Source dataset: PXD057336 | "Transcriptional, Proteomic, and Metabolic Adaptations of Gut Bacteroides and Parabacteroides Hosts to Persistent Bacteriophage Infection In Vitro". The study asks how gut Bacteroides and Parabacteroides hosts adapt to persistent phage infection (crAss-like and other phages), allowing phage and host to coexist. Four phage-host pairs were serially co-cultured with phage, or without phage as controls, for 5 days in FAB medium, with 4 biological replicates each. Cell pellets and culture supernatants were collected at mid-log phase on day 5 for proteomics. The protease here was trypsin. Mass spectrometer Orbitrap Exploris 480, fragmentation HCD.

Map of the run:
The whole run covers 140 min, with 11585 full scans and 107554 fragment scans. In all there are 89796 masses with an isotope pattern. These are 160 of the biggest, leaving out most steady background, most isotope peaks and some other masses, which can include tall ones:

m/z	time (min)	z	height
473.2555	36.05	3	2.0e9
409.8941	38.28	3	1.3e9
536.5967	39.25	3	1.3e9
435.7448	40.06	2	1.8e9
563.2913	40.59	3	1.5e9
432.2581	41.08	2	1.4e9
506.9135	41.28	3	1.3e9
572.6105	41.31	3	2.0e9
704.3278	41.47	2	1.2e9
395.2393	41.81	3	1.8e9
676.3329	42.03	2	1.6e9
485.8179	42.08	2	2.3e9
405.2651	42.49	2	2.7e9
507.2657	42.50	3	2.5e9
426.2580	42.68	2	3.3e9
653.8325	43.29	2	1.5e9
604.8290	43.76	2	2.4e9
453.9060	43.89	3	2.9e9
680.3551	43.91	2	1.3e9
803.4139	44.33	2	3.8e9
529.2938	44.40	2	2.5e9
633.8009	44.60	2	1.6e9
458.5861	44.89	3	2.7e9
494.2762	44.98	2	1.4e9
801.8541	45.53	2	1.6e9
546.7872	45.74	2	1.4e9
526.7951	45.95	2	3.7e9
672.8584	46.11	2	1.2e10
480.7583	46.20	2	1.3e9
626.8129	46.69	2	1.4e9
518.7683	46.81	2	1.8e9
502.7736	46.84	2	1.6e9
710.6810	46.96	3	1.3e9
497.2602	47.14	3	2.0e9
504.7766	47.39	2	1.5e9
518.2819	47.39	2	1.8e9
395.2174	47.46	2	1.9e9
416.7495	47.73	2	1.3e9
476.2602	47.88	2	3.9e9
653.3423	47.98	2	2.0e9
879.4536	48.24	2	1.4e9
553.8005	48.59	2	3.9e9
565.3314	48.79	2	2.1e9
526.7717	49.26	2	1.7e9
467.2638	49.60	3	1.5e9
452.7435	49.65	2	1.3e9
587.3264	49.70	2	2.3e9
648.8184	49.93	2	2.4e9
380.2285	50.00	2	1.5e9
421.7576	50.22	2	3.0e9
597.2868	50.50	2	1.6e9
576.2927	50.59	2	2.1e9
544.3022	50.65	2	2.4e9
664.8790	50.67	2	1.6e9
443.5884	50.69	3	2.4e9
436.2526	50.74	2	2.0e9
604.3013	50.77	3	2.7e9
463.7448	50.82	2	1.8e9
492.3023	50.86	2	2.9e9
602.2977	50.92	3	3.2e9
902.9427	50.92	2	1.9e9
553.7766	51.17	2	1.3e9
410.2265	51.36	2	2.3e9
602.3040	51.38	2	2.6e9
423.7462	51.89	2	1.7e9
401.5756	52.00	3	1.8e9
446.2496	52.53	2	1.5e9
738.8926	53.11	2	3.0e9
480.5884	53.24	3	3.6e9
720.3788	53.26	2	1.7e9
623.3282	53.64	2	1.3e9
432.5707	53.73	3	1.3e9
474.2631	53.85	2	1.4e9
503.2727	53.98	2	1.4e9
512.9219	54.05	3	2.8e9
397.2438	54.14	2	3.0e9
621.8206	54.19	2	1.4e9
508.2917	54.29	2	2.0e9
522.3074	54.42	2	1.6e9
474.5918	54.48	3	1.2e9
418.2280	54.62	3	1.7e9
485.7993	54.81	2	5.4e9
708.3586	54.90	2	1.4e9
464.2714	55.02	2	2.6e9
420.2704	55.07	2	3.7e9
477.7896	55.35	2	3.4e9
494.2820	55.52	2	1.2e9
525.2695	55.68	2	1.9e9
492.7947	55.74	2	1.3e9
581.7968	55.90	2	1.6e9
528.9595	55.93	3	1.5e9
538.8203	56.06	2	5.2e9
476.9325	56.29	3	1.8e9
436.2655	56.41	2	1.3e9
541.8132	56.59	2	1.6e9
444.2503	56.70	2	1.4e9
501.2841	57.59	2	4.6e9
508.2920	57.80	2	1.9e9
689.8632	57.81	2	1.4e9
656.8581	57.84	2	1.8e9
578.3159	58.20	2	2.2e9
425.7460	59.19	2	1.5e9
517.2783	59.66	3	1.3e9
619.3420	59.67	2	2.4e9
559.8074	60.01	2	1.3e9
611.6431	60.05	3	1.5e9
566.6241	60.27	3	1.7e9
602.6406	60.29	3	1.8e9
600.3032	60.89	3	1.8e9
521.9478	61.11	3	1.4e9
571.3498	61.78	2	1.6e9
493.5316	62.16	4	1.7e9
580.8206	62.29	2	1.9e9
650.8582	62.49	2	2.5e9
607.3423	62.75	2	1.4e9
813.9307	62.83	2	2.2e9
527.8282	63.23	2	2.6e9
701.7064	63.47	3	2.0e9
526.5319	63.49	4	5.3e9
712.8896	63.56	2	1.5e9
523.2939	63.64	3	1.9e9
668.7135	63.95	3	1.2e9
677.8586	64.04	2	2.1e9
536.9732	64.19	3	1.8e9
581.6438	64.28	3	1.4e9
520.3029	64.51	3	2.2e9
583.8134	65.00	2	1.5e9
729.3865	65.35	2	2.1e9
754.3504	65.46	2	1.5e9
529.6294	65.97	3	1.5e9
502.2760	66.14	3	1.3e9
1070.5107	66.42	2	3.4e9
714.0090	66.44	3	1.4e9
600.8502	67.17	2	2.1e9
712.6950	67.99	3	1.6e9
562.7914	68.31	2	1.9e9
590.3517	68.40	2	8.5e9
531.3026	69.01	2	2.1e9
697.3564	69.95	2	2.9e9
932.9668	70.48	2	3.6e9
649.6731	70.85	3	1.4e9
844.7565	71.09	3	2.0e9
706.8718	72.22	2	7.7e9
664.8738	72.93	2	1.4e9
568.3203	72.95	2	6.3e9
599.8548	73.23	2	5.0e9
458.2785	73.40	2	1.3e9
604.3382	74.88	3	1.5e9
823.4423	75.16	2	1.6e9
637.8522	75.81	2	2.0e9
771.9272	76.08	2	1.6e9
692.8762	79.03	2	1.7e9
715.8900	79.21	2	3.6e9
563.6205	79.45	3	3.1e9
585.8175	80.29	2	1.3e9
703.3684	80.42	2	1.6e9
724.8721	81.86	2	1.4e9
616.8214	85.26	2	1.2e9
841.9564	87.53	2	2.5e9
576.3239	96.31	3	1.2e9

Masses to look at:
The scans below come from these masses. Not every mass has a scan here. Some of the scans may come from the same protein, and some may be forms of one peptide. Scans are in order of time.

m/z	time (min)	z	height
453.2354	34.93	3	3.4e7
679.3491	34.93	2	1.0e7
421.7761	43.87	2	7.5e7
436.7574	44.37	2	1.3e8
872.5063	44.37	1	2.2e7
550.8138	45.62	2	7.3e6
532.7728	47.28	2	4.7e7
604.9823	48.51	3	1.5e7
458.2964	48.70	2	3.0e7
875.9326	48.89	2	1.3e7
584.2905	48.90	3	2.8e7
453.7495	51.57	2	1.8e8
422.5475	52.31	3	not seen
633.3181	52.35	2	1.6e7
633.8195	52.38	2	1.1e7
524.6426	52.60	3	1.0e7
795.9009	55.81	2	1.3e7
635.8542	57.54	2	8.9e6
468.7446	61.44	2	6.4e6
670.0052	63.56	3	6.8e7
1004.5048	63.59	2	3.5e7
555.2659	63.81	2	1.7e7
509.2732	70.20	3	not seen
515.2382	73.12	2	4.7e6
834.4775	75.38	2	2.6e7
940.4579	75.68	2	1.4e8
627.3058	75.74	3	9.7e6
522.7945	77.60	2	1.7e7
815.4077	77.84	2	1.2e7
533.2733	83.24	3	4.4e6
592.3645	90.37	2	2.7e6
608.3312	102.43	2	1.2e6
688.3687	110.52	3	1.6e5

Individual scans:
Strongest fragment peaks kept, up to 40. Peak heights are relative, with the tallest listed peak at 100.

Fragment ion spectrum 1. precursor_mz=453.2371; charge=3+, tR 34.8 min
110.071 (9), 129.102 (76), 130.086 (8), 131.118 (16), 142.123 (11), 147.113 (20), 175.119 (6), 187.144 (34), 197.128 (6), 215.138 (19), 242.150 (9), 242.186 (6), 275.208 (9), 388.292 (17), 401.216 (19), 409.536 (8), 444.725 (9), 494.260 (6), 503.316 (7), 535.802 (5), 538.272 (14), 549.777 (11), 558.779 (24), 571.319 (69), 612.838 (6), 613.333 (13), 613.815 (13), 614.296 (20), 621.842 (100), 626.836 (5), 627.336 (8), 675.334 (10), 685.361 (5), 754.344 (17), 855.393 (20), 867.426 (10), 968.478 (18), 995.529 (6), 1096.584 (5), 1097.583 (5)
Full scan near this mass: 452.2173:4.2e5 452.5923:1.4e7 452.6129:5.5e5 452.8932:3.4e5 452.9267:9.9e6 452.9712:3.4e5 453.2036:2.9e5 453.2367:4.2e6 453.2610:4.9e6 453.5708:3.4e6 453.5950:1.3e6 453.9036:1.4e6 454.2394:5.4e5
Rank 1: LQEVNVHHPER (near certain, 99%)
Protein: DUF4435 domain-containing protein (BILFYP9_03268, A0A6N2W9M3, Bacteroides intestinalis)
Marked peaks:
ion	m/z
y1	175.119
y3	401.216
y4	538.272
y5	675.334
y7(2+)	444.725
y8(2+)	494.260
y9(2+)	558.779
b2	242.150
y9-H2O(2+)	549.777
y10-H2O(2+)	613.815
y10-NH3(2+)	614.296
H immonium	110.071

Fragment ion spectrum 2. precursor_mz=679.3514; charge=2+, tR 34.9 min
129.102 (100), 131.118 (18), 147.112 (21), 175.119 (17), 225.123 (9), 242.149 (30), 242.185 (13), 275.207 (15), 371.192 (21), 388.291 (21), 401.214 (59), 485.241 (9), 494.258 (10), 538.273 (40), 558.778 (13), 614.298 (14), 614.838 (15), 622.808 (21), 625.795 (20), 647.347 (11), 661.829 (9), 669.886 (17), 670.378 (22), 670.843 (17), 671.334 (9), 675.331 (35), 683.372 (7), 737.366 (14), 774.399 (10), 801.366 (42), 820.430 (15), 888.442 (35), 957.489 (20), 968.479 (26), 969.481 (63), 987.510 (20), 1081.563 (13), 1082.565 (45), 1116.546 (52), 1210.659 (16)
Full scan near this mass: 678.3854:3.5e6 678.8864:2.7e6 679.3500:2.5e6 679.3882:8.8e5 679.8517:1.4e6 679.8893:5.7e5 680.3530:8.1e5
Same neutral mass as scan 1, at another charge and at about the same time. The peaks in common include that scan's b2, y1, y3, y4, y5, y8(2+) and y9(2+).
Rank 1: LQEVNVHHPER (near certain, 99%)
Protein: DUF4435 domain-containing protein (BILFYP9_03268, A0A6N2W9M3, Bacteroides intestinalis)
Marked peaks:
ion	m/z
y1	175.119
y3	401.214
y4	538.273
y5	675.331
y6	774.399
y7	888.442
y8	987.510
y8(2+)	494.258
y9	1116.546
y9(2+)	558.778
y10(2+)	622.808
b2	242.149
b3	371.192
b6	683.372
b7	820.430
b8	957.489
y10-NH3(2+)	614.298
b2-NH3	225.123
prec-NH3(2+)	670.843

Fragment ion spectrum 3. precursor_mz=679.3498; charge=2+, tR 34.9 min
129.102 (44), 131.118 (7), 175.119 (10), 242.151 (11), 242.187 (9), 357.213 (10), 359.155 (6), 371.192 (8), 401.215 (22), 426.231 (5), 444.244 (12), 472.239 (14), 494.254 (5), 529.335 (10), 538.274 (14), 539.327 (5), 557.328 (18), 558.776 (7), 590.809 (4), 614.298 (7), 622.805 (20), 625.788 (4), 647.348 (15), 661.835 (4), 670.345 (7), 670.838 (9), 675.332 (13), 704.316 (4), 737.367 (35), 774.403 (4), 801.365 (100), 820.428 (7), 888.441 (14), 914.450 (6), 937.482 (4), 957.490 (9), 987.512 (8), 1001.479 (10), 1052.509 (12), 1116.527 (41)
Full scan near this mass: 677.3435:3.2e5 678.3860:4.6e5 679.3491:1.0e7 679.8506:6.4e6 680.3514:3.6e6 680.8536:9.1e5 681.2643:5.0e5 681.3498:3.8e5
Same precursor as scan 2 and at about the same time. Recurring here: scan 2's y4, y5, y6, y7, y8, y8(2+), y9(2+) and y10(2+).
Rank 1: LQEVNVHHPER (near certain, 99%)
Protein: DUF4435 domain-containing protein (BILFYP9_03268, A0A6N2W9M3, Bacteroides intestinalis)
Marked peaks:
ion	m/z
y1	175.119
y3	401.215
y4	538.274
y5	675.332
y6	774.403
y7	888.441
y8	987.512
y8(2+)	494.254
y9(2+)	558.776
y10(2+)	622.805
b2	242.151
b3	371.192
b7	820.428
b8	957.490
y10-NH3(2+)	614.298
prec-H2O(2+)	670.345
prec-NH3(2+)	670.838
Further peaks fit a co-eluting peptide: IKDSLPTGSM(ox)HR/2 at m/z 679.35, with b2 242.187, b3 357.213, b4 444.244, b5 557.328, y6 704.316, y7 801.365, y8 914.450, y9 1001.479

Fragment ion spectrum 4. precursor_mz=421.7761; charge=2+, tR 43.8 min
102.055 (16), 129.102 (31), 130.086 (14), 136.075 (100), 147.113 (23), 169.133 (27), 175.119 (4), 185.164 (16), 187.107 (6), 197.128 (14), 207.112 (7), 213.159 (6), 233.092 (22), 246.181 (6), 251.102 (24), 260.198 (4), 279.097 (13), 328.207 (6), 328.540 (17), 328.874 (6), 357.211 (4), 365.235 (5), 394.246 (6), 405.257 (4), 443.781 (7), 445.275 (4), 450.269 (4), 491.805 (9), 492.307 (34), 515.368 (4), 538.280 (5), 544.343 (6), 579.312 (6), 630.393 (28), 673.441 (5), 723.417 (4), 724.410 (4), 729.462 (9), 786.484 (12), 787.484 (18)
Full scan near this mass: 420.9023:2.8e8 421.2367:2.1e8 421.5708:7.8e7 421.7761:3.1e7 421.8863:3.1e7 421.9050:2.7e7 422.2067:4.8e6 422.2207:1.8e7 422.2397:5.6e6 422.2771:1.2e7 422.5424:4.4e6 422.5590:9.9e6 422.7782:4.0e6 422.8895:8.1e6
Rank 1: IVDRIVK (likely, 75%); or IVDVLKR (long shot, 5%); or something unlisted (long shot, 20%)
Another sequence also explains some of the peaks.
Marked peaks under the best match:
ion	m/z
y1	147.113
y2	246.181
y4	515.368
y5	630.393
y6	729.462
y6(2+)	365.235
b2	213.159
y1-H2O	129.102
y1-NH3	130.086
a2	185.164

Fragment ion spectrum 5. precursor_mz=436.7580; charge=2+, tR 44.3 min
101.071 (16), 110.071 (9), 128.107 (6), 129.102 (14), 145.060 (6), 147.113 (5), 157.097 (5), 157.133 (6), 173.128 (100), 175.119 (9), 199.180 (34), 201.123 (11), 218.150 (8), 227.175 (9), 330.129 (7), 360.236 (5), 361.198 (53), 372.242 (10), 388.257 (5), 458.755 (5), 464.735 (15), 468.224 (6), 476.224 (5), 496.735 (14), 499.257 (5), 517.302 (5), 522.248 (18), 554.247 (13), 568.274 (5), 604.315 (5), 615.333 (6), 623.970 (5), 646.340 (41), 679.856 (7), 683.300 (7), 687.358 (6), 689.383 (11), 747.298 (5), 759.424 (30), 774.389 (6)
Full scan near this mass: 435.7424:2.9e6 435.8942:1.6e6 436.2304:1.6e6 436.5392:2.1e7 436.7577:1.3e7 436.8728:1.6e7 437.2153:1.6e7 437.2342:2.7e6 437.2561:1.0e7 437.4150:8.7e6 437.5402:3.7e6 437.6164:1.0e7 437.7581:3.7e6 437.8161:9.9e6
Rank 1: ILEEAVAK (near certain, 99%)
Protein: Asparagine--tRNA ligase (asnS, A0A412XYM1, Bacteroides intestinalis)
Marked peaks:
ion	m/z
y1	147.113
y2	218.150
y4	388.257
y5	517.302
y6	646.340
y7	759.424
b2	227.175
y1-H2O	129.102
y2-NH3	201.123
a2	199.180
int EEA	330.129

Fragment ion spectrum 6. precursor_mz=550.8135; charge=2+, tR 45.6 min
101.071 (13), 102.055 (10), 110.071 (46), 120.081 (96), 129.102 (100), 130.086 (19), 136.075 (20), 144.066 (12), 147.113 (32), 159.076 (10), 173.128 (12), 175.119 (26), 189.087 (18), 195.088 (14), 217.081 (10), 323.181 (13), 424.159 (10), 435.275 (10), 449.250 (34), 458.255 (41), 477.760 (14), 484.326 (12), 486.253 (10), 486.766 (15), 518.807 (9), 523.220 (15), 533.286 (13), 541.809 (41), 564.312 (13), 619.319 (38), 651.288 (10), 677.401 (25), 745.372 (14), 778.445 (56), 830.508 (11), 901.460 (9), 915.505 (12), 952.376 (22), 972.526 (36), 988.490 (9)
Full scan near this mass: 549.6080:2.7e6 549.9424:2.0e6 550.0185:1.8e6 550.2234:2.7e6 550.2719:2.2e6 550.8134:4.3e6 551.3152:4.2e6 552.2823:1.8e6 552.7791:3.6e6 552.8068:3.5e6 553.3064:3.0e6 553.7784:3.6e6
Rank 1: KGHTLEFLR (near certain, 99%)
Protein: Asparagine--tRNA ligase (asnS, A0A412XYM1, Bacteroides intestinalis)
Marked peaks:
ion	m/z
y1	175.119
y3	435.275
y4	564.312
y5	677.401
y6	778.445
y7	915.505
y7(2+)	458.255
y8	972.526
y8(2+)	486.766
b3	323.181
y7-H2O(2+)	449.250
y8-H2O(2+)	477.760
prec-H2O(2+)	541.809
int GH	195.088
E immonium	102.055
H immonium	110.071
F immonium	120.081

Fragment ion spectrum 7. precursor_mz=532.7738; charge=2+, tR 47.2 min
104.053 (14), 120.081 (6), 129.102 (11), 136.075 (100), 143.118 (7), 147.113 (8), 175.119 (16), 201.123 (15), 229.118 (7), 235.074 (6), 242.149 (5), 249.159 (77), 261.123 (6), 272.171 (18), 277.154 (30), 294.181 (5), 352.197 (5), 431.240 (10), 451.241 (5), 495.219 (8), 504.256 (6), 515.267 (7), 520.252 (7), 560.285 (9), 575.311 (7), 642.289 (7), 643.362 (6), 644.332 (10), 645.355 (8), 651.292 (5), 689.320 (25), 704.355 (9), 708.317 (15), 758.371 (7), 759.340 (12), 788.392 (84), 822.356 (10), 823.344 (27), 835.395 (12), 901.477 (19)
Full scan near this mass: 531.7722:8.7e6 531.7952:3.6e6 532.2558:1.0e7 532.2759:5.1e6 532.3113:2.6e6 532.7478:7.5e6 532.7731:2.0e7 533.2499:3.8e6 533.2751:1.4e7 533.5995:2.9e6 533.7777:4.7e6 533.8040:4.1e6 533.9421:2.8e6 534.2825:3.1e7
Rank 1: YLVEEHFK (near certain, 99%)
Protein: Asparagine--tRNA ligase (asnS, A0A412XYM1, Bacteroides intestinalis)
Marked peaks:
ion	m/z
y1	147.113
y2	294.181
y3	431.240
y4	560.285
y5	689.320
y6	788.392
y7	901.477
y7(2+)	451.241
b2	277.154
y1-H2O	129.102
a2	249.159
int VE-CO	201.123
int VE	229.118
int VEEH	495.219
F immonium	120.081
Y immonium	136.075
Further peaks fit a co-eluting peptide: AGLNGM(ox)TMPR/2 at m/z 532.25, with y1 175.119, b3 242.149, y2 272.171, y4 504.256, y5 651.292, y6 708.317, y7 822.356

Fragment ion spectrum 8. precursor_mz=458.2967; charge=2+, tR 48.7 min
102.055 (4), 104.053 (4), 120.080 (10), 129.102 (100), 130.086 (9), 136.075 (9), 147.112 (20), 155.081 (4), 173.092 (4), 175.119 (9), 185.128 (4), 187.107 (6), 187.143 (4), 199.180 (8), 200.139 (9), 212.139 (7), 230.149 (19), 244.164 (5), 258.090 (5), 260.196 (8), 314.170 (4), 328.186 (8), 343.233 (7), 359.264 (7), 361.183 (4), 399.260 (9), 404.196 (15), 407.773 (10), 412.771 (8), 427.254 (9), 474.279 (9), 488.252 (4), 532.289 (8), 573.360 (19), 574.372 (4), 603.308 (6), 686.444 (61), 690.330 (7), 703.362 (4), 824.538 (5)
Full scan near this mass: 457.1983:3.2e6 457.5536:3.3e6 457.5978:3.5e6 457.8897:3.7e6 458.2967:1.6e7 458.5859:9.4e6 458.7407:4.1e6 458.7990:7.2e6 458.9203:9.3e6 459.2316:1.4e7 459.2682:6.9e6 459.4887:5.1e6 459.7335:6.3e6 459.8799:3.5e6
Rank 1: TKIVDVLK (near certain, 99%)
Protein: Asparagine--tRNA ligase (asnS, A0A412XYM1, Bacteroides intestinalis)
Marked peaks:
ion	m/z
y1	147.112
y2	260.196
y3	359.264
y5	573.360
y6	686.444
y7(2+)	407.773
b2	230.149
b3	343.233
y1-H2O	129.102
y1-NH3	130.086
y7-NH3(2+)	399.260
b2-H2O	212.139
int VDV	314.170
int IVD	328.186
int IVDV	427.254

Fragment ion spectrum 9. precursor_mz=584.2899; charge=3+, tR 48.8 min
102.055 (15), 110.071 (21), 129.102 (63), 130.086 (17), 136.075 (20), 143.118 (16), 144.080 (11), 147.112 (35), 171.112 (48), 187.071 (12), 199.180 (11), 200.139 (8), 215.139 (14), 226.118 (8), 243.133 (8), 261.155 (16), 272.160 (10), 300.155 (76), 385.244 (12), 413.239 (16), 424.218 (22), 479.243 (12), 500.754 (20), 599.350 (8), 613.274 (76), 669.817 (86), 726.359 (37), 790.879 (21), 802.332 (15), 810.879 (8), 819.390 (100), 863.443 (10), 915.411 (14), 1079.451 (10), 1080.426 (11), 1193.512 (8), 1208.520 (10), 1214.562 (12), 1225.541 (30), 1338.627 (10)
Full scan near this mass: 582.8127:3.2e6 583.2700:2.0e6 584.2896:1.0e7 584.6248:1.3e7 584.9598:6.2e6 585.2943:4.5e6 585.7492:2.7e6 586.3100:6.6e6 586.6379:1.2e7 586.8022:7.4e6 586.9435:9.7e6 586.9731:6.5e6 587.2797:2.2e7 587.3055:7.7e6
Rank 1: IGEIIGGSEREADYNK (near certain, 99%)
Protein: Asparagine--tRNA ligase (asnS, A0A412XYM1, Bacteroides intestinalis)
Marked peaks:
ion	m/z
y1	147.112
y2	261.155
y3	424.218
y11	1225.541
y11(2+)	613.274
y12	1338.627
y12(2+)	669.817
y13(2+)	726.359
y14(2+)	790.879
y15(2+)	819.390
b2	171.112
b3	300.155
b4	413.239
y1-H2O	129.102
y1-NH3	130.086
y11-NH3	1208.520
y15-NH3(2+)	810.879
a2	143.118
a3	272.160
a4	385.244
int GE	187.071
int EI-CO	215.139
int EI	243.133
E immonium	102.055
Y immonium	136.075

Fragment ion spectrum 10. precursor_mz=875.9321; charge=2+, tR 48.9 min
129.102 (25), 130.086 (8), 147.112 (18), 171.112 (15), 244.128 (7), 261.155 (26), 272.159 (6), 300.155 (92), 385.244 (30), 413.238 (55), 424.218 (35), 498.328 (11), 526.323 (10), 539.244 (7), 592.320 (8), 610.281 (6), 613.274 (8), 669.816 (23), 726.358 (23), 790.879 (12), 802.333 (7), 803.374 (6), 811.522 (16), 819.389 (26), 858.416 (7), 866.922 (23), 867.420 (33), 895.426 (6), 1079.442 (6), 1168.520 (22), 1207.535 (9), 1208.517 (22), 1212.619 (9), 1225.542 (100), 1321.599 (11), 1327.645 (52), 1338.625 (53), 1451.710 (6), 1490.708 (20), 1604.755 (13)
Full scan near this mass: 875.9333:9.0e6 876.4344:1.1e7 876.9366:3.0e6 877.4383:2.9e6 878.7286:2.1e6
The same neutral mass as scan 9, in a different charge state and at about the same time. Shared peaks include scan 9's y3, y11, y11(2+), y12, y12(2+), y13(2+), y14(2+) and y15(2+).
Rank 1: IGEIIGGSEREADYNK (near certain, 99%)
Protein: Asparagine--tRNA ligase (asnS, A0A412XYM1, Bacteroides intestinalis)
Marked peaks:
ion	m/z
y1	147.112
y2	261.155
y3	424.218
y4	539.244
y5	610.281
y7	895.426
y10	1168.520
y11	1225.542
y11(2+)	613.274
y12	1338.625
y12(2+)	669.816
y13	1451.710
y13(2+)	726.358
y14(2+)	790.879
y15(2+)	819.389
b2	171.112
b3	300.155
b4	413.238
b5	526.323
b12	1212.619
b13	1327.645
b14	1490.708
b15	1604.755
y1-H2O	129.102
y1-NH3	130.086
y2-NH3	244.128
y11-H2O	1207.535
y11-NH3	1208.517
y12-NH3	1321.599
a3	272.159
a4	385.244
a5	498.328
prec-H2O(2+)	866.922
prec-NH3(2+)	867.420

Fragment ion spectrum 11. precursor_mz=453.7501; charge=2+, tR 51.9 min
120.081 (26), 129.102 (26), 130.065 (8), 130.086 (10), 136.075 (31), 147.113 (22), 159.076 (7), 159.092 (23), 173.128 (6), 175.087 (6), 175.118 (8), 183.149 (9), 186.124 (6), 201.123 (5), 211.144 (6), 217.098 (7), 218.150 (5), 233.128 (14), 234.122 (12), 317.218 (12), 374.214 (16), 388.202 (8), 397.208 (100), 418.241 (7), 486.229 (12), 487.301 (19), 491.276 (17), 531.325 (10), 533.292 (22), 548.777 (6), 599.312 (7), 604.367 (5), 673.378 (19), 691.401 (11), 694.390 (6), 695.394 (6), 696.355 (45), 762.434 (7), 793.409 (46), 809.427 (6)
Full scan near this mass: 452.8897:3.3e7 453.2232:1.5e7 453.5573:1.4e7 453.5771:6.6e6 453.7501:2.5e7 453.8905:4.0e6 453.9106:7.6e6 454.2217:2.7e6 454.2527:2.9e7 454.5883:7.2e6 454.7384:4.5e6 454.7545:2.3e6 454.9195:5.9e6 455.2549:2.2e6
Rank 1: LPYTDGIK (near certain, 99%)
Protein: Asparagine--tRNA ligase (asnS, A0A412XYM1, Bacteroides intestinalis)
Marked peaks:
ion	m/z
y1	147.113
y3	317.218
y5	533.292
y6	696.355
y7	793.409
y7(2+)	397.208
b2	211.144
y1-H2O	129.102
y1-NH3	130.086
y7-H2O(2+)	388.202
a2	183.149
Y immonium	136.075
Further peaks fit a co-eluting peptide: DKNGAIASLSSVAK/3 at m/z 454.25, with y2 218.150, b5 486.229, b6 599.312, y6 604.367, y7 691.401, y8 762.434

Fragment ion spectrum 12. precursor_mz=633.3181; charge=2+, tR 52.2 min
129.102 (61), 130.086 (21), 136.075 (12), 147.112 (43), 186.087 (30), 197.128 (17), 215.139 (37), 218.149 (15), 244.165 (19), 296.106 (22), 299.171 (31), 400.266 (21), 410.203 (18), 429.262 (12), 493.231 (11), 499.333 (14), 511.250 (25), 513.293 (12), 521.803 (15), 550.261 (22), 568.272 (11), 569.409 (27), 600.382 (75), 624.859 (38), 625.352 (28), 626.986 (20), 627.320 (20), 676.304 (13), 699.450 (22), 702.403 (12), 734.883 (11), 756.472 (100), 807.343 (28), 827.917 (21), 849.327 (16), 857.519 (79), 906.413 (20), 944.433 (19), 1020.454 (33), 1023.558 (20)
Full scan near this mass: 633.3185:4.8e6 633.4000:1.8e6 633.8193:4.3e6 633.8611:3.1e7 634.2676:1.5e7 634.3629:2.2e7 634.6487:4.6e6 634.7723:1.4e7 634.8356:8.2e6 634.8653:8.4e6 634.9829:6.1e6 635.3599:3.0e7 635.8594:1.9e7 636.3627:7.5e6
Rank 1: REDFGAMVNVK (very likely, 90%)
Protein: Asparagine--tRNA ligase (asnS, A0A412XYM1, Bacteroides intestinalis)
Marked peaks:
ion	m/z
y1	147.112
b6	676.304
b7	807.343
b8	906.413
b9	1020.454
y1-H2O	129.102
y1-NH3	130.086

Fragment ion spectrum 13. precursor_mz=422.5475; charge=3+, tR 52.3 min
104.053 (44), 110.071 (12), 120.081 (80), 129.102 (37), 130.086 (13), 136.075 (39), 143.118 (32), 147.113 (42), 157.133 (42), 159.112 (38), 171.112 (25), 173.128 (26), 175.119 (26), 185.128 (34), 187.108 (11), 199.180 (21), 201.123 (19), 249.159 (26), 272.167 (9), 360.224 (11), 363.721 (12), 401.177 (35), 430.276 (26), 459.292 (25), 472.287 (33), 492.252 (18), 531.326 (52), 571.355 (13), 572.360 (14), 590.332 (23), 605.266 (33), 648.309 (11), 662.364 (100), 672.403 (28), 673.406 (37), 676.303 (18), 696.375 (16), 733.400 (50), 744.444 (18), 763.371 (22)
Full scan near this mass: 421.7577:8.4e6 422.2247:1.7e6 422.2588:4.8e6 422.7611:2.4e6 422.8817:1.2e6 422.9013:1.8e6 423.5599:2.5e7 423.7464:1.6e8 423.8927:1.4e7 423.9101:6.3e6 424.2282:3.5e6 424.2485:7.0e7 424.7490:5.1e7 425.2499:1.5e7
Rank 1: REDFGAMVNVK (near certain, 99%)
Protein: Asparagine--tRNA ligase (asnS, A0A412XYM1, Bacteroides intestinalis)
Marked peaks:
ion	m/z
y1	147.113
y3	360.224
y4	459.292
y5	590.332
b3	401.177
b5	605.266
b6	676.303
y1-H2O	129.102
y1-NH3	130.086
a6	648.309
M immonium	104.053
F immonium	120.081

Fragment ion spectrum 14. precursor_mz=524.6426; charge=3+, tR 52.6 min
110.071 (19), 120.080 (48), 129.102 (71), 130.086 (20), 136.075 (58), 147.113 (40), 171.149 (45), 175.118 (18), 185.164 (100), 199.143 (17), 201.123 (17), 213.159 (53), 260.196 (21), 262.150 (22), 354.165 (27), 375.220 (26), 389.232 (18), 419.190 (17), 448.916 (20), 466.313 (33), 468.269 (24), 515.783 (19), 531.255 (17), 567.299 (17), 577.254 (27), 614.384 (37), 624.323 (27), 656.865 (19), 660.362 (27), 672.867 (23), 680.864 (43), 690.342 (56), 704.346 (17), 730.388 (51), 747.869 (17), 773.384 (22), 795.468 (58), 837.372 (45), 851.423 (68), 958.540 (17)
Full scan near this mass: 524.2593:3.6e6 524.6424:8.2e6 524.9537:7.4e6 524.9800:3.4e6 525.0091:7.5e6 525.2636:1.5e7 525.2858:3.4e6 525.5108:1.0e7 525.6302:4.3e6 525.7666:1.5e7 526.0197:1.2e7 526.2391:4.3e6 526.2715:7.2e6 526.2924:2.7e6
Rank 1: RPVILTDYPKEIK (near certain, 99%)
Protein: Asparagine--tRNA ligase (asnS, A0A412XYM1, Bacteroides intestinalis)
Marked peaks:
ion	m/z
y1	147.113
y2	260.196
y5	614.384
b4	466.313
b7	795.468
b8	958.540
b11(2+)	656.865
y1-H2O	129.102
y1-NH3	130.086
Y immonium	136.075

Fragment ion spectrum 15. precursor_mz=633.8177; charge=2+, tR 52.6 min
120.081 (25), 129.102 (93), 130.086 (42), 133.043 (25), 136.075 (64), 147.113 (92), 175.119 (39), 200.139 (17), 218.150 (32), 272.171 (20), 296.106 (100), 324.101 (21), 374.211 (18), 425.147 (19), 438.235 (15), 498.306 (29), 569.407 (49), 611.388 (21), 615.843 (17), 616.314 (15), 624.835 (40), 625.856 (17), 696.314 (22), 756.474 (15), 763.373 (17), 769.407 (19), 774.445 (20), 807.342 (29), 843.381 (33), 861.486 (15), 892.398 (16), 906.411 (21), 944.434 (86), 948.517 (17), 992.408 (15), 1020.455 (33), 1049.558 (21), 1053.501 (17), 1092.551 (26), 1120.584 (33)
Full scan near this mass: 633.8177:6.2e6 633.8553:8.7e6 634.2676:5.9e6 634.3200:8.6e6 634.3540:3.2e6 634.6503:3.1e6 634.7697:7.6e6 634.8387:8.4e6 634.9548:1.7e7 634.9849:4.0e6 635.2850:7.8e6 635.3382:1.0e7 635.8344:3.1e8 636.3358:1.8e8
Rank 1: REDFGAMVNVK with an M+1 precursor (likely, 80%); or something unlisted (long shot, 20%)
Protein: Asparagine--tRNA ligase (asnS, A0A412XYM1, Bacteroides intestinalis), if the peptide is right
Marked peaks:
ion	m/z
y1	147.113
b7	807.342
b8	906.411
b9	1020.455
y1-H2O	129.102
y1-NH3	130.086
F immonium	120.081

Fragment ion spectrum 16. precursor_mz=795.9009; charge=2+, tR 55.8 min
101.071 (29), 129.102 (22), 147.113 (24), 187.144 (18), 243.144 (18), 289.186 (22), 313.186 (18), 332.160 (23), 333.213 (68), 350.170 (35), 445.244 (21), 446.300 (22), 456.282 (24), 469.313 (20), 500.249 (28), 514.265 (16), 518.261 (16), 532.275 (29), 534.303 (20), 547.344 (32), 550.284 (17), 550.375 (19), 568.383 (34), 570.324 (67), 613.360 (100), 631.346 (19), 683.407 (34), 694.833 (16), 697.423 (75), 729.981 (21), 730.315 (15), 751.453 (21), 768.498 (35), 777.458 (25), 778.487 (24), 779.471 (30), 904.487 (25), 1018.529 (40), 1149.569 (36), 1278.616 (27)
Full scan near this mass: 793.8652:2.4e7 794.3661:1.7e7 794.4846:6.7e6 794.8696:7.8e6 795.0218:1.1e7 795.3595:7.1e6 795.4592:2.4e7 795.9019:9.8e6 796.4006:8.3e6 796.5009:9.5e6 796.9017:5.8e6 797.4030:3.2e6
Rank 1: IAQEMNYQPNIAAK (near certain, 99%)
Protein: LacI family transcriptional regulator (DWX27_16295, A0AAQ0RS12, Bacteroides intestinalis)
Marked peaks:
ion	m/z
y1	147.113
y3	289.186
y6	613.360
y8	904.487
y9	1018.529
y10	1149.569
y11	1278.616
b3	313.186
y1-H2O	129.102
y12-H2O(2+)	694.833
Q immonium	101.071

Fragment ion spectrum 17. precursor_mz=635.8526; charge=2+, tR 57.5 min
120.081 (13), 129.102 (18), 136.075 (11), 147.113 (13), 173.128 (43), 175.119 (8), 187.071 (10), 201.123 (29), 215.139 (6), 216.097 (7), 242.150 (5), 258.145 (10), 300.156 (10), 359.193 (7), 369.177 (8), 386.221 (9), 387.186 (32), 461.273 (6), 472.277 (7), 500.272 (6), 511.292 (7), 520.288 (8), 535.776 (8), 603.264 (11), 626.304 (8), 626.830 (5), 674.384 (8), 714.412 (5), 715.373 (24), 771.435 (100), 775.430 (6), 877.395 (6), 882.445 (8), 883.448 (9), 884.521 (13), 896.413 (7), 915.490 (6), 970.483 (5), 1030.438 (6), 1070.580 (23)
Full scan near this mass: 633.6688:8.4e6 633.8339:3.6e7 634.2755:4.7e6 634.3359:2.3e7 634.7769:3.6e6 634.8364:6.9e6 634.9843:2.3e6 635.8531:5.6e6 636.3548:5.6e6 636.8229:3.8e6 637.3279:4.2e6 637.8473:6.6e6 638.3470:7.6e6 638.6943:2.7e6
Rank 1: SLGEIPAATAVNK (near certain, 99%)
Protein: Uncharacterized protein (BILFYP9_03410, A0A6N2WF93, Bacteroides intestinalis)
Marked peaks:
ion	m/z
y1	147.113
y7	674.384
y8	771.435
y8(2+)	386.221
y9	884.521
y11	1070.580
b2	201.123
b3	258.145
b4	387.186
b5	500.272
y1-H2O	129.102
b4-H2O	369.177
a2	173.128
a4	359.193
a5	472.277
int GE	187.071
int LGE	300.156

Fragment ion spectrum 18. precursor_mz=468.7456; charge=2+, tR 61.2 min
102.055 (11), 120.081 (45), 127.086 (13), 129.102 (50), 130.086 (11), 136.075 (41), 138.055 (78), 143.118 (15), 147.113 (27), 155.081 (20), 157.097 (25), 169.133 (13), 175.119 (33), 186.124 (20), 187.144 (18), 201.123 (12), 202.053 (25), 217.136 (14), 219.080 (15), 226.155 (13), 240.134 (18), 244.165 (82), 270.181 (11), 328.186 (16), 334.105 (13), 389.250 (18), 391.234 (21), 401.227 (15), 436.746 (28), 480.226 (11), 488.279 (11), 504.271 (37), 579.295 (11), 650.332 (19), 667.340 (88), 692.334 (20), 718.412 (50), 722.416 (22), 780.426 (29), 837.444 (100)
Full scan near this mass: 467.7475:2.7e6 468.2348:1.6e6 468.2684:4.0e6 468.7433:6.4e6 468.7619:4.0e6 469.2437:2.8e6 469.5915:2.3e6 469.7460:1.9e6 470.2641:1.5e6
Rank 1: AM(ox)DVLFPK (near certain, 99%)
Protein: Asparagine--tRNA ligase (asnS, A0A412XYM1, Bacteroides intestinalis)
Marked peaks:
ion	m/z
y1	147.113
y2	244.165
y3	391.234
y6	718.412
b2	219.080
b3	334.105
y1-H2O	129.102
y1-NH3	130.086
y2-H2O	226.155
b2-CH4SO	155.081
prec-CH4SO(2+)	436.746
int DVL	328.186
F immonium	120.081
Further peaks fit a co-eluting peptide: VGLYDTLR/2 at m/z 468.76, with b2 157.097, y1 175.119, b3 270.181, y3 389.250, y5 667.340, y6 780.426, y7 837.444

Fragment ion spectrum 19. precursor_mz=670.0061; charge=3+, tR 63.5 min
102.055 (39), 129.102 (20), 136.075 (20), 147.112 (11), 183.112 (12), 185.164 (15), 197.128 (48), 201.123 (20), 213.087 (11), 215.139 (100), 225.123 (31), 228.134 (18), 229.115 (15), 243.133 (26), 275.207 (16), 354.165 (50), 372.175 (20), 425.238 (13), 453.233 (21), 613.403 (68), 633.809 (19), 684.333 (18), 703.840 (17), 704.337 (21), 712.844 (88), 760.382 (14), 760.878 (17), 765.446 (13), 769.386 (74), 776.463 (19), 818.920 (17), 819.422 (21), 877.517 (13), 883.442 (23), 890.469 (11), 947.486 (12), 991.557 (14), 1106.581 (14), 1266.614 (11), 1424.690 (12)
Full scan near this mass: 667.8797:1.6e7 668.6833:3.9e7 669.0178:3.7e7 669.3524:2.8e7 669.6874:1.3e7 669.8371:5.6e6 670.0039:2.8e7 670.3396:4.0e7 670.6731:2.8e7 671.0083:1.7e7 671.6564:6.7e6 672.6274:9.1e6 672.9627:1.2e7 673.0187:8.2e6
Rank 1: EIEVLGTC(cam)DNTYPLQKK (near certain, 99%)
Protein: Asparagine--tRNA ligase (asnS, A0A412XYM1, Bacteroides intestinalis)
Marked peaks:
ion	m/z
y1	147.112
y2	275.207
y5	613.403
y6	776.463
y7	877.517
y8	991.557
y9	1106.581
y10	1266.614
y10(2+)	633.809
y11(2+)	684.333
y12	1424.690
y12(2+)	712.844
y13(2+)	769.386
y14(2+)	818.920
y15(2+)	883.442
b2	243.133
b3	372.175
y1-H2O	129.102
y12-H2O(2+)	703.840
y12-NH3(2+)	704.337
y13-H2O(2+)	760.382
y13-NH3(2+)	760.878
b2-H2O	225.123
b3-H2O	354.165
b4-H2O	453.233
a1	102.055
a2	215.139
Y immonium	136.075
y14(2+) isotope	819.422

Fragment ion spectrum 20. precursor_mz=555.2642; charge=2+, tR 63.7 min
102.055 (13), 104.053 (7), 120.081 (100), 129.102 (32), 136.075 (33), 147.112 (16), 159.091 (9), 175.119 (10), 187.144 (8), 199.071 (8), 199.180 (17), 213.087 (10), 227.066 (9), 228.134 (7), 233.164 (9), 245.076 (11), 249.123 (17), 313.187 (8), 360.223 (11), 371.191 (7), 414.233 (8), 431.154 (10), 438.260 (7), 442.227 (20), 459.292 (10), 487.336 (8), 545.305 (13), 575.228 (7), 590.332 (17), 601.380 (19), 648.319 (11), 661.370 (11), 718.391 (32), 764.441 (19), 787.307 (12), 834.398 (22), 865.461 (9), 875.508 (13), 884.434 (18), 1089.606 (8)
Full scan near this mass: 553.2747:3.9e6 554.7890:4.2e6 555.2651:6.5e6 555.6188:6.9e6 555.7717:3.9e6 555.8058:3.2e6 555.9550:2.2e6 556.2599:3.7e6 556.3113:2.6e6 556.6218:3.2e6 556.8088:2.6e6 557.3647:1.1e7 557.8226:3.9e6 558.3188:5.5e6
Relative to scan 13, the neutral mass is about 156.11 Da lighter. Shared peaks include that scan's y1, y3, y4 and y5. Moved by the same mass: scan 13's b3 to 245.076 (b2 here).
Rank 1: EDFGAMVNVK (very likely, 90%)
Protein: Asparagine--tRNA ligase (asnS, A0A412XYM1, Bacteroides intestinalis)
Marked peaks:
ion	m/z
y1	147.112
y3	360.223
y4	459.292
y5	590.332
y6	661.370
y7	718.391
y8	865.461
b2	245.076
y1-H2O	129.102
b2-H2O	227.066
b4-H2O	431.154
a1	102.055
int VNV	313.187
M immonium	104.053
F immonium	120.081

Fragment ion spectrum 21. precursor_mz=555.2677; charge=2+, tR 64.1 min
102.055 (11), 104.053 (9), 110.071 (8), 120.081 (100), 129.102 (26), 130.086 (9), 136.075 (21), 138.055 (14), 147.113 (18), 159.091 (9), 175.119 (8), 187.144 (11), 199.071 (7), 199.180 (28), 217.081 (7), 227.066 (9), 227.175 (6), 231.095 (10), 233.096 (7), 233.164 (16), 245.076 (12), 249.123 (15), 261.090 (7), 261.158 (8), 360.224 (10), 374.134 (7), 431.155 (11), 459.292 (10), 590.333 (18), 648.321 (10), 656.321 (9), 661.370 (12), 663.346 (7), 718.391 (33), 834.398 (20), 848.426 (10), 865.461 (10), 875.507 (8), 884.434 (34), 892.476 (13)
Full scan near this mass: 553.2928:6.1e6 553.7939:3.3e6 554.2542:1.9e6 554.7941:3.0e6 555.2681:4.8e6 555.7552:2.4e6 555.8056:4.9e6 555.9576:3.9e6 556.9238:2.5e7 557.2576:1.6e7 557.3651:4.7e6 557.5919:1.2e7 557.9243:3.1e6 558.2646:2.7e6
Same precursor as scan 20 and at about the same time. The peaks in common include scan 20's b2, y1, y3, y4, y5, y6, y7 and y8.
Rank 1: EDFGAMVNVK (near certain, 99%)
Protein: Asparagine--tRNA ligase (asnS, A0A412XYM1, Bacteroides intestinalis)
Marked peaks:
ion	m/z
y1	147.113
y3	360.224
y4	459.292
y5	590.333
y6	661.370
y7	718.391
y8	865.461
b2	245.076
y1-H2O	129.102
y1-NH3	130.086
y8-NH3	848.426
b2-H2O	227.066
b3-H2O	374.134
b4-H2O	431.155
a1	102.055
a2	217.081
M immonium	104.053
F immonium	120.081

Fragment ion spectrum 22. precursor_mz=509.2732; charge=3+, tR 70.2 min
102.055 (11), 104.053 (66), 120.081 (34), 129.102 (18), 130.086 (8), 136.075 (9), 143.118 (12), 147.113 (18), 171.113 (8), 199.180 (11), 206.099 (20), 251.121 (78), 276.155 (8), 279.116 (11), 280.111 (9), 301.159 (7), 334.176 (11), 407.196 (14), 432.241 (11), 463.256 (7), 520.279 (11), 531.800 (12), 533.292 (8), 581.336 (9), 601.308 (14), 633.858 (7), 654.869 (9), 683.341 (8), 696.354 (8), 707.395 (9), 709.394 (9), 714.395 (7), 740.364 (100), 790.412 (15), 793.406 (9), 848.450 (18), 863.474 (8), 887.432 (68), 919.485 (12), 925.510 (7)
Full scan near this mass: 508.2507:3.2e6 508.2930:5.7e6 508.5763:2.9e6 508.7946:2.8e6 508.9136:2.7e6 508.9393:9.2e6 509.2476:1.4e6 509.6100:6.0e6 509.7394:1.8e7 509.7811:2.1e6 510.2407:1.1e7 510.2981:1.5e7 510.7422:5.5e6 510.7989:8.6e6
Rank 1: ESFVRLPYTDGIK with an M+1 precursor (near certain, 99%)
Protein: Asparagine--tRNA ligase (asnS, A0A412XYM1, Bacteroides intestinalis)
Marked peaks:
ion	m/z
y1	147.113
y4	432.241
y5	533.292
y6	696.354
y7	793.406
y9(2+)	531.800
y10(2+)	581.336
y11(2+)	654.869
y1-H2O	129.102
y1-NH3	130.086
b5-H2O	601.308
b5-H2O(2+)	301.159
b6-H2O	714.395
a1	102.055
int SFV	334.176
F immonium	120.081
Y immonium	136.075

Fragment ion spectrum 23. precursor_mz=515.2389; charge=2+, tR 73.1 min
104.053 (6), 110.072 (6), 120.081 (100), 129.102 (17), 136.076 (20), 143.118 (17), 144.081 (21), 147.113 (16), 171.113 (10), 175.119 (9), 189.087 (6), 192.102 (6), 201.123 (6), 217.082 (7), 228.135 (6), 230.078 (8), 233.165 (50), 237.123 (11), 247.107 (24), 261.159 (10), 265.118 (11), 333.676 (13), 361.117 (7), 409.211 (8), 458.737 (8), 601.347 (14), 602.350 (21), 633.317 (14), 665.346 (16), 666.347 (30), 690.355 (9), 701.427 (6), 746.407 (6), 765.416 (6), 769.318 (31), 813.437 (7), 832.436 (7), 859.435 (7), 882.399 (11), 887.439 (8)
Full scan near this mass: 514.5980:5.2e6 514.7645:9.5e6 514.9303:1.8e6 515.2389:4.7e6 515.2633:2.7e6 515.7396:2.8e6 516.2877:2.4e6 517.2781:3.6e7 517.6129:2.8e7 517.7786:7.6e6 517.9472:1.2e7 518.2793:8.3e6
Rank 1: FLNDMFDK (near certain, 98%)
Protein: Asparagine--tRNA ligase (asnS, A0A412XYM1, Bacteroides intestinalis)
Marked peaks:
ion	m/z
y1	147.113
y3	409.211
y6	769.318
y7	882.399
b2	261.159
y1-H2O	129.102
a2	233.165
int NDM	361.117
M immonium	104.053
F immonium	120.081

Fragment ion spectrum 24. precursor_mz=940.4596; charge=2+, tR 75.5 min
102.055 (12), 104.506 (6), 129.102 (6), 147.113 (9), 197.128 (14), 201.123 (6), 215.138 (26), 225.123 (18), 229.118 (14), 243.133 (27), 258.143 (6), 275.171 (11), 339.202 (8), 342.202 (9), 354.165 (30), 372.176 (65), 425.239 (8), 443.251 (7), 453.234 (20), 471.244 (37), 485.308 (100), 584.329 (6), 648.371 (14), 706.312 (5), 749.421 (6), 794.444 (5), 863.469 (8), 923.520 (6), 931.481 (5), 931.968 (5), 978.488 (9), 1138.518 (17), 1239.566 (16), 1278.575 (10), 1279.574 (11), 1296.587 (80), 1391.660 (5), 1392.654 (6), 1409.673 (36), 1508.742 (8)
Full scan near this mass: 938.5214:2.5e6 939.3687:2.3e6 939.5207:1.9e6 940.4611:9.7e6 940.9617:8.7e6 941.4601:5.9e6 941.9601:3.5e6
Relative to scan 19, this peptide measures about 128.09 Da lighter. The peaks in common include that scan's b2, b3 and y1. Moved by the same mass: that scan's y5 to 485.308 (y4 here), y6 to 648.371 (y5 here), y7 to 749.421 (y6 here), y8 to 863.469 (y7 here), y9 to 978.488 (y8 here).
Rank 1: EIEVLGTC(cam)DNTYPLQK (near certain, 99%)
Protein: Asparagine--tRNA ligase (asnS, A0A412XYM1, Bacteroides intestinalis)
Marked peaks:
ion	m/z
y1	147.113
y2	275.171
y4	485.308
y5	648.371
y6	749.421
y7	863.469
y8	978.488
y9	1138.518
y10	1239.566
y11	1296.587
y12	1409.673
y13	1508.742
b2	243.133
b3	372.176
b4	471.244
b5	584.329
y1-H2O	129.102
y2-NH3	258.143
y11-H2O	1278.575
y12-H2O	1391.660
y12-NH3	1392.654
b2-H2O	225.123
b3-H2O	354.165
b4-H2O	453.234
a1	102.055
a2	215.138
a4	443.251
int EV-CO	201.123
int EV	229.118
int PLQ	339.202
int IEV	342.202
y11-H2O isotope	1279.574

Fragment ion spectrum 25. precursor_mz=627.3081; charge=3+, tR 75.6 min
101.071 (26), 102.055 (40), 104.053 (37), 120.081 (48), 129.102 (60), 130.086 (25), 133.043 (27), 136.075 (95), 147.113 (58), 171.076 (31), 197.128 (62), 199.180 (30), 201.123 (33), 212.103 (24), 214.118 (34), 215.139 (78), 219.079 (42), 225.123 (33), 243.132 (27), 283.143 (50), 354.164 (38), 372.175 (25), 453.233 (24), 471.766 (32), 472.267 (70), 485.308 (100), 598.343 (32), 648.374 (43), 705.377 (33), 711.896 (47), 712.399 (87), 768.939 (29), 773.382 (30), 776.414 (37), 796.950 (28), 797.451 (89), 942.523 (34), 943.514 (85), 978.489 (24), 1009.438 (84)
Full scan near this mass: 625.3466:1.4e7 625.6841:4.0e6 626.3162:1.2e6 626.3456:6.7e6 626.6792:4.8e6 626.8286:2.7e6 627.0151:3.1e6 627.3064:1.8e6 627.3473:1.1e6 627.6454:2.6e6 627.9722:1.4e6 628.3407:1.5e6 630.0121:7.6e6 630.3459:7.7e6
The same neutral mass as scan 24, in a different charge state and at about the same time. Recurring here: scan 24's b2, b3, y1, y4, y5 and y8.
Rank 1: EIEVLGTC(cam)DNTYPLQK (very likely, 90%)
Protein: Asparagine--tRNA ligase (asnS, A0A412XYM1, Bacteroides intestinalis)
Marked peaks:
ion	m/z
y1	147.113
y4	485.308
y5	648.374
y8	978.489
b2	243.132
b3	372.175
y1-H2O	129.102
y1-NH3	130.086
b2-H2O	225.123
b3-H2O	354.164
b4-H2O	453.233
a1	102.055
a2	215.139
Q immonium	101.071
C(cam) immonium	133.043
Y immonium	136.075

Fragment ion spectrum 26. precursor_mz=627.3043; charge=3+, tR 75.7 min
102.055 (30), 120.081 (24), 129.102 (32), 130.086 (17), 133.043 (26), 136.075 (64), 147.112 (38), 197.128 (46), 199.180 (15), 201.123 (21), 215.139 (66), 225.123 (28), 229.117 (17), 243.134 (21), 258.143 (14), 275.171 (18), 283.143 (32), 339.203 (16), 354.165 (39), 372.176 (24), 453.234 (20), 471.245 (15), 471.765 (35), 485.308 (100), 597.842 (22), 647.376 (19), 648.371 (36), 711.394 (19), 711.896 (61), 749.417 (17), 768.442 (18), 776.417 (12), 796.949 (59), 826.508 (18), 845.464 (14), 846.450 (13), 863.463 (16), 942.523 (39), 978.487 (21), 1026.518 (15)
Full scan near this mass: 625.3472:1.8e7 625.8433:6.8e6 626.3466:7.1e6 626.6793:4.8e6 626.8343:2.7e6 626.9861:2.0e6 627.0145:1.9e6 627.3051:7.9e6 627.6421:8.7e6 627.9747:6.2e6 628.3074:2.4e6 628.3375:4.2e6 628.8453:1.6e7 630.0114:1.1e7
The same precursor as scan 25 and at about the same time. Shared peaks include that scan's b2, b3, y1, y4, y5 and y8.
Rank 1: EIEVLGTC(cam)DNTYPLQK (very likely, 90%)
Protein: Asparagine--tRNA ligase (asnS, A0A412XYM1, Bacteroides intestinalis)
Marked peaks:
ion	m/z
y1	147.112
y2	275.171
y4	485.308
y5	648.371
y6	749.417
y7	863.463
y8	978.487
b2	243.134
b3	372.176
b4	471.245
y1-H2O	129.102
y1-NH3	130.086
y2-NH3	258.143
b2-H2O	225.123
b3-H2O	354.165
b4-H2O	453.234
a1	102.055
a2	215.139
int EV-CO	201.123
int EV	229.117
int PLQ	339.203
C(cam) immonium	133.043
Y immonium	136.075

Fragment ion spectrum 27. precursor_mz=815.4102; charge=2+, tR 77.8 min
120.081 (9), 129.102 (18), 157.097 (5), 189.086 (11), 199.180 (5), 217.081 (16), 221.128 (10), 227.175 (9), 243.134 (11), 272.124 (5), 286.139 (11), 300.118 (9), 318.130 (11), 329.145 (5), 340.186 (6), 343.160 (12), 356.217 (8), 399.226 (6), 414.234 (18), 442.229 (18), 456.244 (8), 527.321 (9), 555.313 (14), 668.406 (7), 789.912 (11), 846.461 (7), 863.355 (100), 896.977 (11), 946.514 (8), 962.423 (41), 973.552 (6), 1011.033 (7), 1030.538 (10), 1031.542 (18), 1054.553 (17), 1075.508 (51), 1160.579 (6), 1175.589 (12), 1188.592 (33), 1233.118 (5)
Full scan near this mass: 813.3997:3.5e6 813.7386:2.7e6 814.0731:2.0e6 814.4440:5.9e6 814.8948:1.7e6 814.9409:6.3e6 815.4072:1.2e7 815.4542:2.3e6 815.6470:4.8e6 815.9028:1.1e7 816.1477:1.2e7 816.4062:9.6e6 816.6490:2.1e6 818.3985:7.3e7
Rank 1: GVDGLIIVPC(cam)ENSEK (near certain, 99%)
Protein: LacI family transcriptional regulator (DWX27_16295, A0AAQ0RS12, Bacteroides intestinalis)
Marked peaks:
ion	m/z
y7	863.355
y8	962.423
y9	1075.508
y10	1188.592
b2	157.097
b3	272.124
b4	329.145
b5	442.229
b6	555.313
a2	129.102
a5	414.234
a6	527.321
int SE-CO	189.086
int LI-CO	199.180
int SE	217.081
int LI	227.175
int DGL	286.139
int DGLI	399.226

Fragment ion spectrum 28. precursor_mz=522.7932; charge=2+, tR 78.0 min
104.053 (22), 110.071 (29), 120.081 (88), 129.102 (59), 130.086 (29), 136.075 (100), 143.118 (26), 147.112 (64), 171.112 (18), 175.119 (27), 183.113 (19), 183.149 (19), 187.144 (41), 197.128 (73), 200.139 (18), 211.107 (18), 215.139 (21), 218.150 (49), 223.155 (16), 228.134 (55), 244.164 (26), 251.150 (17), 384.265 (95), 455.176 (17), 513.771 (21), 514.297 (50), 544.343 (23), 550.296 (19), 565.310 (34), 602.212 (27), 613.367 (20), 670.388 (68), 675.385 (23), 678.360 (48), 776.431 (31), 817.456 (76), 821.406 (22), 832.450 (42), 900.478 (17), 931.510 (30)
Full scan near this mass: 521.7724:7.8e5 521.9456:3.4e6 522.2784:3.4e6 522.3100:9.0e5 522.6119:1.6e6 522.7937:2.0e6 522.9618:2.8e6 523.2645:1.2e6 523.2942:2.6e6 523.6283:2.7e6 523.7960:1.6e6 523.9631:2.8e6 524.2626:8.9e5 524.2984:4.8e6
Rank 1: LNFGVEIPR (toss-up, 50%); or LNFGVELPR (toss-up, 50%)
The I/L forms fit the peaks equally well.
Protein: DNA alkylation repair protein (DWW10_12800, A0A412Y620, Bacteroides intestinalis)
Marked peaks under the best match:
ion	m/z
y1	175.119
y4	514.297
y5	613.367
y6	670.388
y7	817.456
b2	228.134
b2-NH3	211.107
a2	200.139
F immonium	120.081

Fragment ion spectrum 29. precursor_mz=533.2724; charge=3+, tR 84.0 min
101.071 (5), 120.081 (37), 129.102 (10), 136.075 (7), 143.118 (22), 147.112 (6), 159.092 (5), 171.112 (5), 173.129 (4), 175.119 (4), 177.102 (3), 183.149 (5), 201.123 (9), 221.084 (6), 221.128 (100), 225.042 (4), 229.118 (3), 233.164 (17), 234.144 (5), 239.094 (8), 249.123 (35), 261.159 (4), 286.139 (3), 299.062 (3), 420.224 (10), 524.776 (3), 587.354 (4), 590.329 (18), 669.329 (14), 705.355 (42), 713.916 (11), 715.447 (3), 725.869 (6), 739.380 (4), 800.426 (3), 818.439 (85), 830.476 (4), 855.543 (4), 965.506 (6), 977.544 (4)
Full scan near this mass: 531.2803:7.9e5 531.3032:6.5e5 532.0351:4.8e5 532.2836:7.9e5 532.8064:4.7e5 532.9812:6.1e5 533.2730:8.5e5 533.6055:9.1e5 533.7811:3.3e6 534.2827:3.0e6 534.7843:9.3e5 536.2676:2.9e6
Against scan 23, the neutral mass is about 568.33 Da heavier. Recurring here: that scan's b2. Moved by the same mass: scan 23's y1 to 715.447 (y6 here), y3 to 977.544 (y8 here).
Rank 1: FLNDMFDKGLIER (near certain, 99%)
Protein: Asparagine--tRNA ligase (asnS, A0A412XYM1, Bacteroides intestinalis)
Marked peaks:
ion	m/z
y1	175.119
y5	587.354
y6	715.447
y7	830.476
y8	977.544
y11(2+)	669.329
y12(2+)	725.869
b2	261.159
a2	233.164
F immonium	120.081
Further peaks fit a co-eluting peptide: TFIDGLWSK/2 at m/z 533.78, with y1 147.112, y2 234.144, b2 249.123, y3 420.224, y5 590.329, y6 705.355, y7 818.439, y8 965.506

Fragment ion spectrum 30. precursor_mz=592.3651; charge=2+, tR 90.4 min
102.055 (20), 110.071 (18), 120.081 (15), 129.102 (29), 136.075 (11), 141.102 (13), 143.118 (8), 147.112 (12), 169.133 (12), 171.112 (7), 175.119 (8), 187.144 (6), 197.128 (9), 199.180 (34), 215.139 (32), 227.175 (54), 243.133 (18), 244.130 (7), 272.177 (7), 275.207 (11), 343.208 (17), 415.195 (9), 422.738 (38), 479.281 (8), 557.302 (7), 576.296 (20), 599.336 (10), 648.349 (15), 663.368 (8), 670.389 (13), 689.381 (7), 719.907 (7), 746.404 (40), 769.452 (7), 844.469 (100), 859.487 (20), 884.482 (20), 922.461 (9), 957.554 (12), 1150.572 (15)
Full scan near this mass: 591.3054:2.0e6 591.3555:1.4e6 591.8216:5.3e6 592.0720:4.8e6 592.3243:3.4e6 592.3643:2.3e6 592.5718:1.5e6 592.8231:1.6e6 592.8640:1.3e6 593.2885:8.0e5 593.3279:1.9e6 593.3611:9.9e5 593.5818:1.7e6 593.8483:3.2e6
Rank 1: LLIPVC(cam)TVLR (very likely, 90%)
Protein: DUF4435 domain-containing protein (BILFYP9_03268, A0A6N2W9M3, Bacteroides intestinalis)
Marked peaks:
ion	m/z
y1	175.119
y5	648.349
y7	844.469
y7(2+)	422.738
y8	957.554
y8(2+)	479.281
b2	227.175
a2	199.180
Further peaks fit a co-eluting peptide: IETGIIHVGDEVEILGLGEDKK/4 at m/z 591.82, with y1 147.112, b2 243.133, y2 275.207, y5 576.296, y6 689.381, y7 746.404, y8 859.487

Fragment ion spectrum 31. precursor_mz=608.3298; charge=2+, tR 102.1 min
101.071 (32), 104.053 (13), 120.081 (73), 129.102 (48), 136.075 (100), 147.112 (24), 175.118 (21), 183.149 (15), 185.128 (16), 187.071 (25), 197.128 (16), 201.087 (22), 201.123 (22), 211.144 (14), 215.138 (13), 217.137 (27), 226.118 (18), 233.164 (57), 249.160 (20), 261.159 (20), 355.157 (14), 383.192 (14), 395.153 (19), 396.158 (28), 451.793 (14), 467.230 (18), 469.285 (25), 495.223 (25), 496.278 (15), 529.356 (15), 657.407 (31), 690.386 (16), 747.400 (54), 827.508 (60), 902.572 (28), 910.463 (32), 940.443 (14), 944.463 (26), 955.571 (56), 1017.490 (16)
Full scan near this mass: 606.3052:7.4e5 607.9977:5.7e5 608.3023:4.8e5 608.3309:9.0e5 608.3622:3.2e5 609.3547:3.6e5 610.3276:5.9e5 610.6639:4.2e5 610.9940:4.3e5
Rank 1: no reliable match

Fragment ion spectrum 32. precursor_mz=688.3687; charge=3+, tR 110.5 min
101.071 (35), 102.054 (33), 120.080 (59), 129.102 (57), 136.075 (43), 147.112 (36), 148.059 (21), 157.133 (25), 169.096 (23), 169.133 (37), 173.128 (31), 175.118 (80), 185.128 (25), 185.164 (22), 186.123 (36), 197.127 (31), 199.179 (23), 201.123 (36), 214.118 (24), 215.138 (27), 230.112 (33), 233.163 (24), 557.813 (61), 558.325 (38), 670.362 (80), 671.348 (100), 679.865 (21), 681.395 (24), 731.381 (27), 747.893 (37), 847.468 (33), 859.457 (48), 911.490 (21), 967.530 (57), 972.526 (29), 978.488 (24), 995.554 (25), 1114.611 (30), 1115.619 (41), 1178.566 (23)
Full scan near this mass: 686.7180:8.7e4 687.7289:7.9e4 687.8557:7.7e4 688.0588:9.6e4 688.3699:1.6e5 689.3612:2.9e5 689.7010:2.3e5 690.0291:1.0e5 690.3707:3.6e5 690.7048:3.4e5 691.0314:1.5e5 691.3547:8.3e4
Rank 1: none found

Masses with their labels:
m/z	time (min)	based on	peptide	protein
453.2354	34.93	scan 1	LQEVNVHHPER	DUF4435 domain-containing protein (A0A6N2W9M3)
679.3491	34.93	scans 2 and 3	LQEVNVHHPER	DUF4435 domain-containing protein (A0A6N2W9M3)
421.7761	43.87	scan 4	IVDRIVK (uncertain)	-
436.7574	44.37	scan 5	ILEEAVAK	asnS
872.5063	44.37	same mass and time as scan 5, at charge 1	ILEEAVAK	asnS
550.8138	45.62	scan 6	KGHTLEFLR	asnS
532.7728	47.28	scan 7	YLVEEHFK	asnS
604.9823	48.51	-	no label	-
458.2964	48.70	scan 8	TKIVDVLK	asnS
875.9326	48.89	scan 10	IGEIIGGSEREADYNK	asnS
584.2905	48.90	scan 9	IGEIIGGSEREADYNK	asnS
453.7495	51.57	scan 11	LPYTDGIK	asnS
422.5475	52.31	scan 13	REDFGAMVNVK	asnS
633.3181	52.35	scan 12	REDFGAMVNVK	asnS
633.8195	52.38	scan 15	REDFGAMVNVK with an M+1 precursor (uncertain)	asnS, if the peptide is right
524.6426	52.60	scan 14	RPVILTDYPKEIK	asnS
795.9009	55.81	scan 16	IAQEMNYQPNIAAK	LacI family transcriptional regulator (A0AAQ0RS12)
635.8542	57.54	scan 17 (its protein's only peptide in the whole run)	SLGEIPAATAVNK	Uncharacterized protein (A0A6N2WF93) (rests on one peptide)
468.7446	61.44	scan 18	AM(ox)DVLFPK	asnS
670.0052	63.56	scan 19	EIEVLGTC(cam)DNTYPLQKK	asnS
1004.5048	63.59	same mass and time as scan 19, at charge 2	EIEVLGTC(cam)DNTYPLQKK	asnS
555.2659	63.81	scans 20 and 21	EDFGAMVNVK	asnS
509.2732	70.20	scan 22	ESFVRLPYTDGIK with an M+1 precursor	asnS
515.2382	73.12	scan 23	FLNDMFDK	asnS
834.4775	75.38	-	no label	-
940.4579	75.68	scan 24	EIEVLGTC(cam)DNTYPLQK	asnS
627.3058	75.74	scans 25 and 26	EIEVLGTC(cam)DNTYPLQK	asnS
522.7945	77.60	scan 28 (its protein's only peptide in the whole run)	LNFGVEIPR (I or L uncertain)	DNA alkylation repair protein (A0A412Y620) (rests on one peptide)
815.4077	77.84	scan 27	GVDGLIIVPC(cam)ENSEK	LacI family transcriptional regulator (A0AAQ0RS12)
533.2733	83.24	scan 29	FLNDMFDKGLIER	asnS
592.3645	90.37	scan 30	LLIPVC(cam)TVLR	DUF4435 domain-containing protein (A0A6N2W9M3)
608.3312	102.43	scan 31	no label	-
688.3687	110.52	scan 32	no label	-

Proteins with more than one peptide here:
- Scans 1, 2, 3 and 30: 2 peptides of DUF4435 domain-containing protein (BILFYP9_03268, A0A6N2W9M3, Bacteroides intestinalis). These scans cover residues 191-201 and 262-271 of its 333 residues.
- Scans 5, 6, 7, 8, 9, 10, 11, 12, 13, 14, 18, 19, 20, 21, 22, 23, 24, 25, 26 and 29: 15 peptides of Asparagine--tRNA ligase (asnS, A0A412XYM1, Bacteroides intestinalis). These scans cover residues 7-25, 96-120, 285-297, 304-324, 345-365 and 380-403 of its 467 residues. Scan 15 may belong here too.
- Scans 16 and 27: 2 peptides of LacI family transcriptional regulator (DWX27_16295, A0AAQ0RS12, Bacteroides intestinalis). These scans cover residues 47-60 and 123-137 of its 334 residues.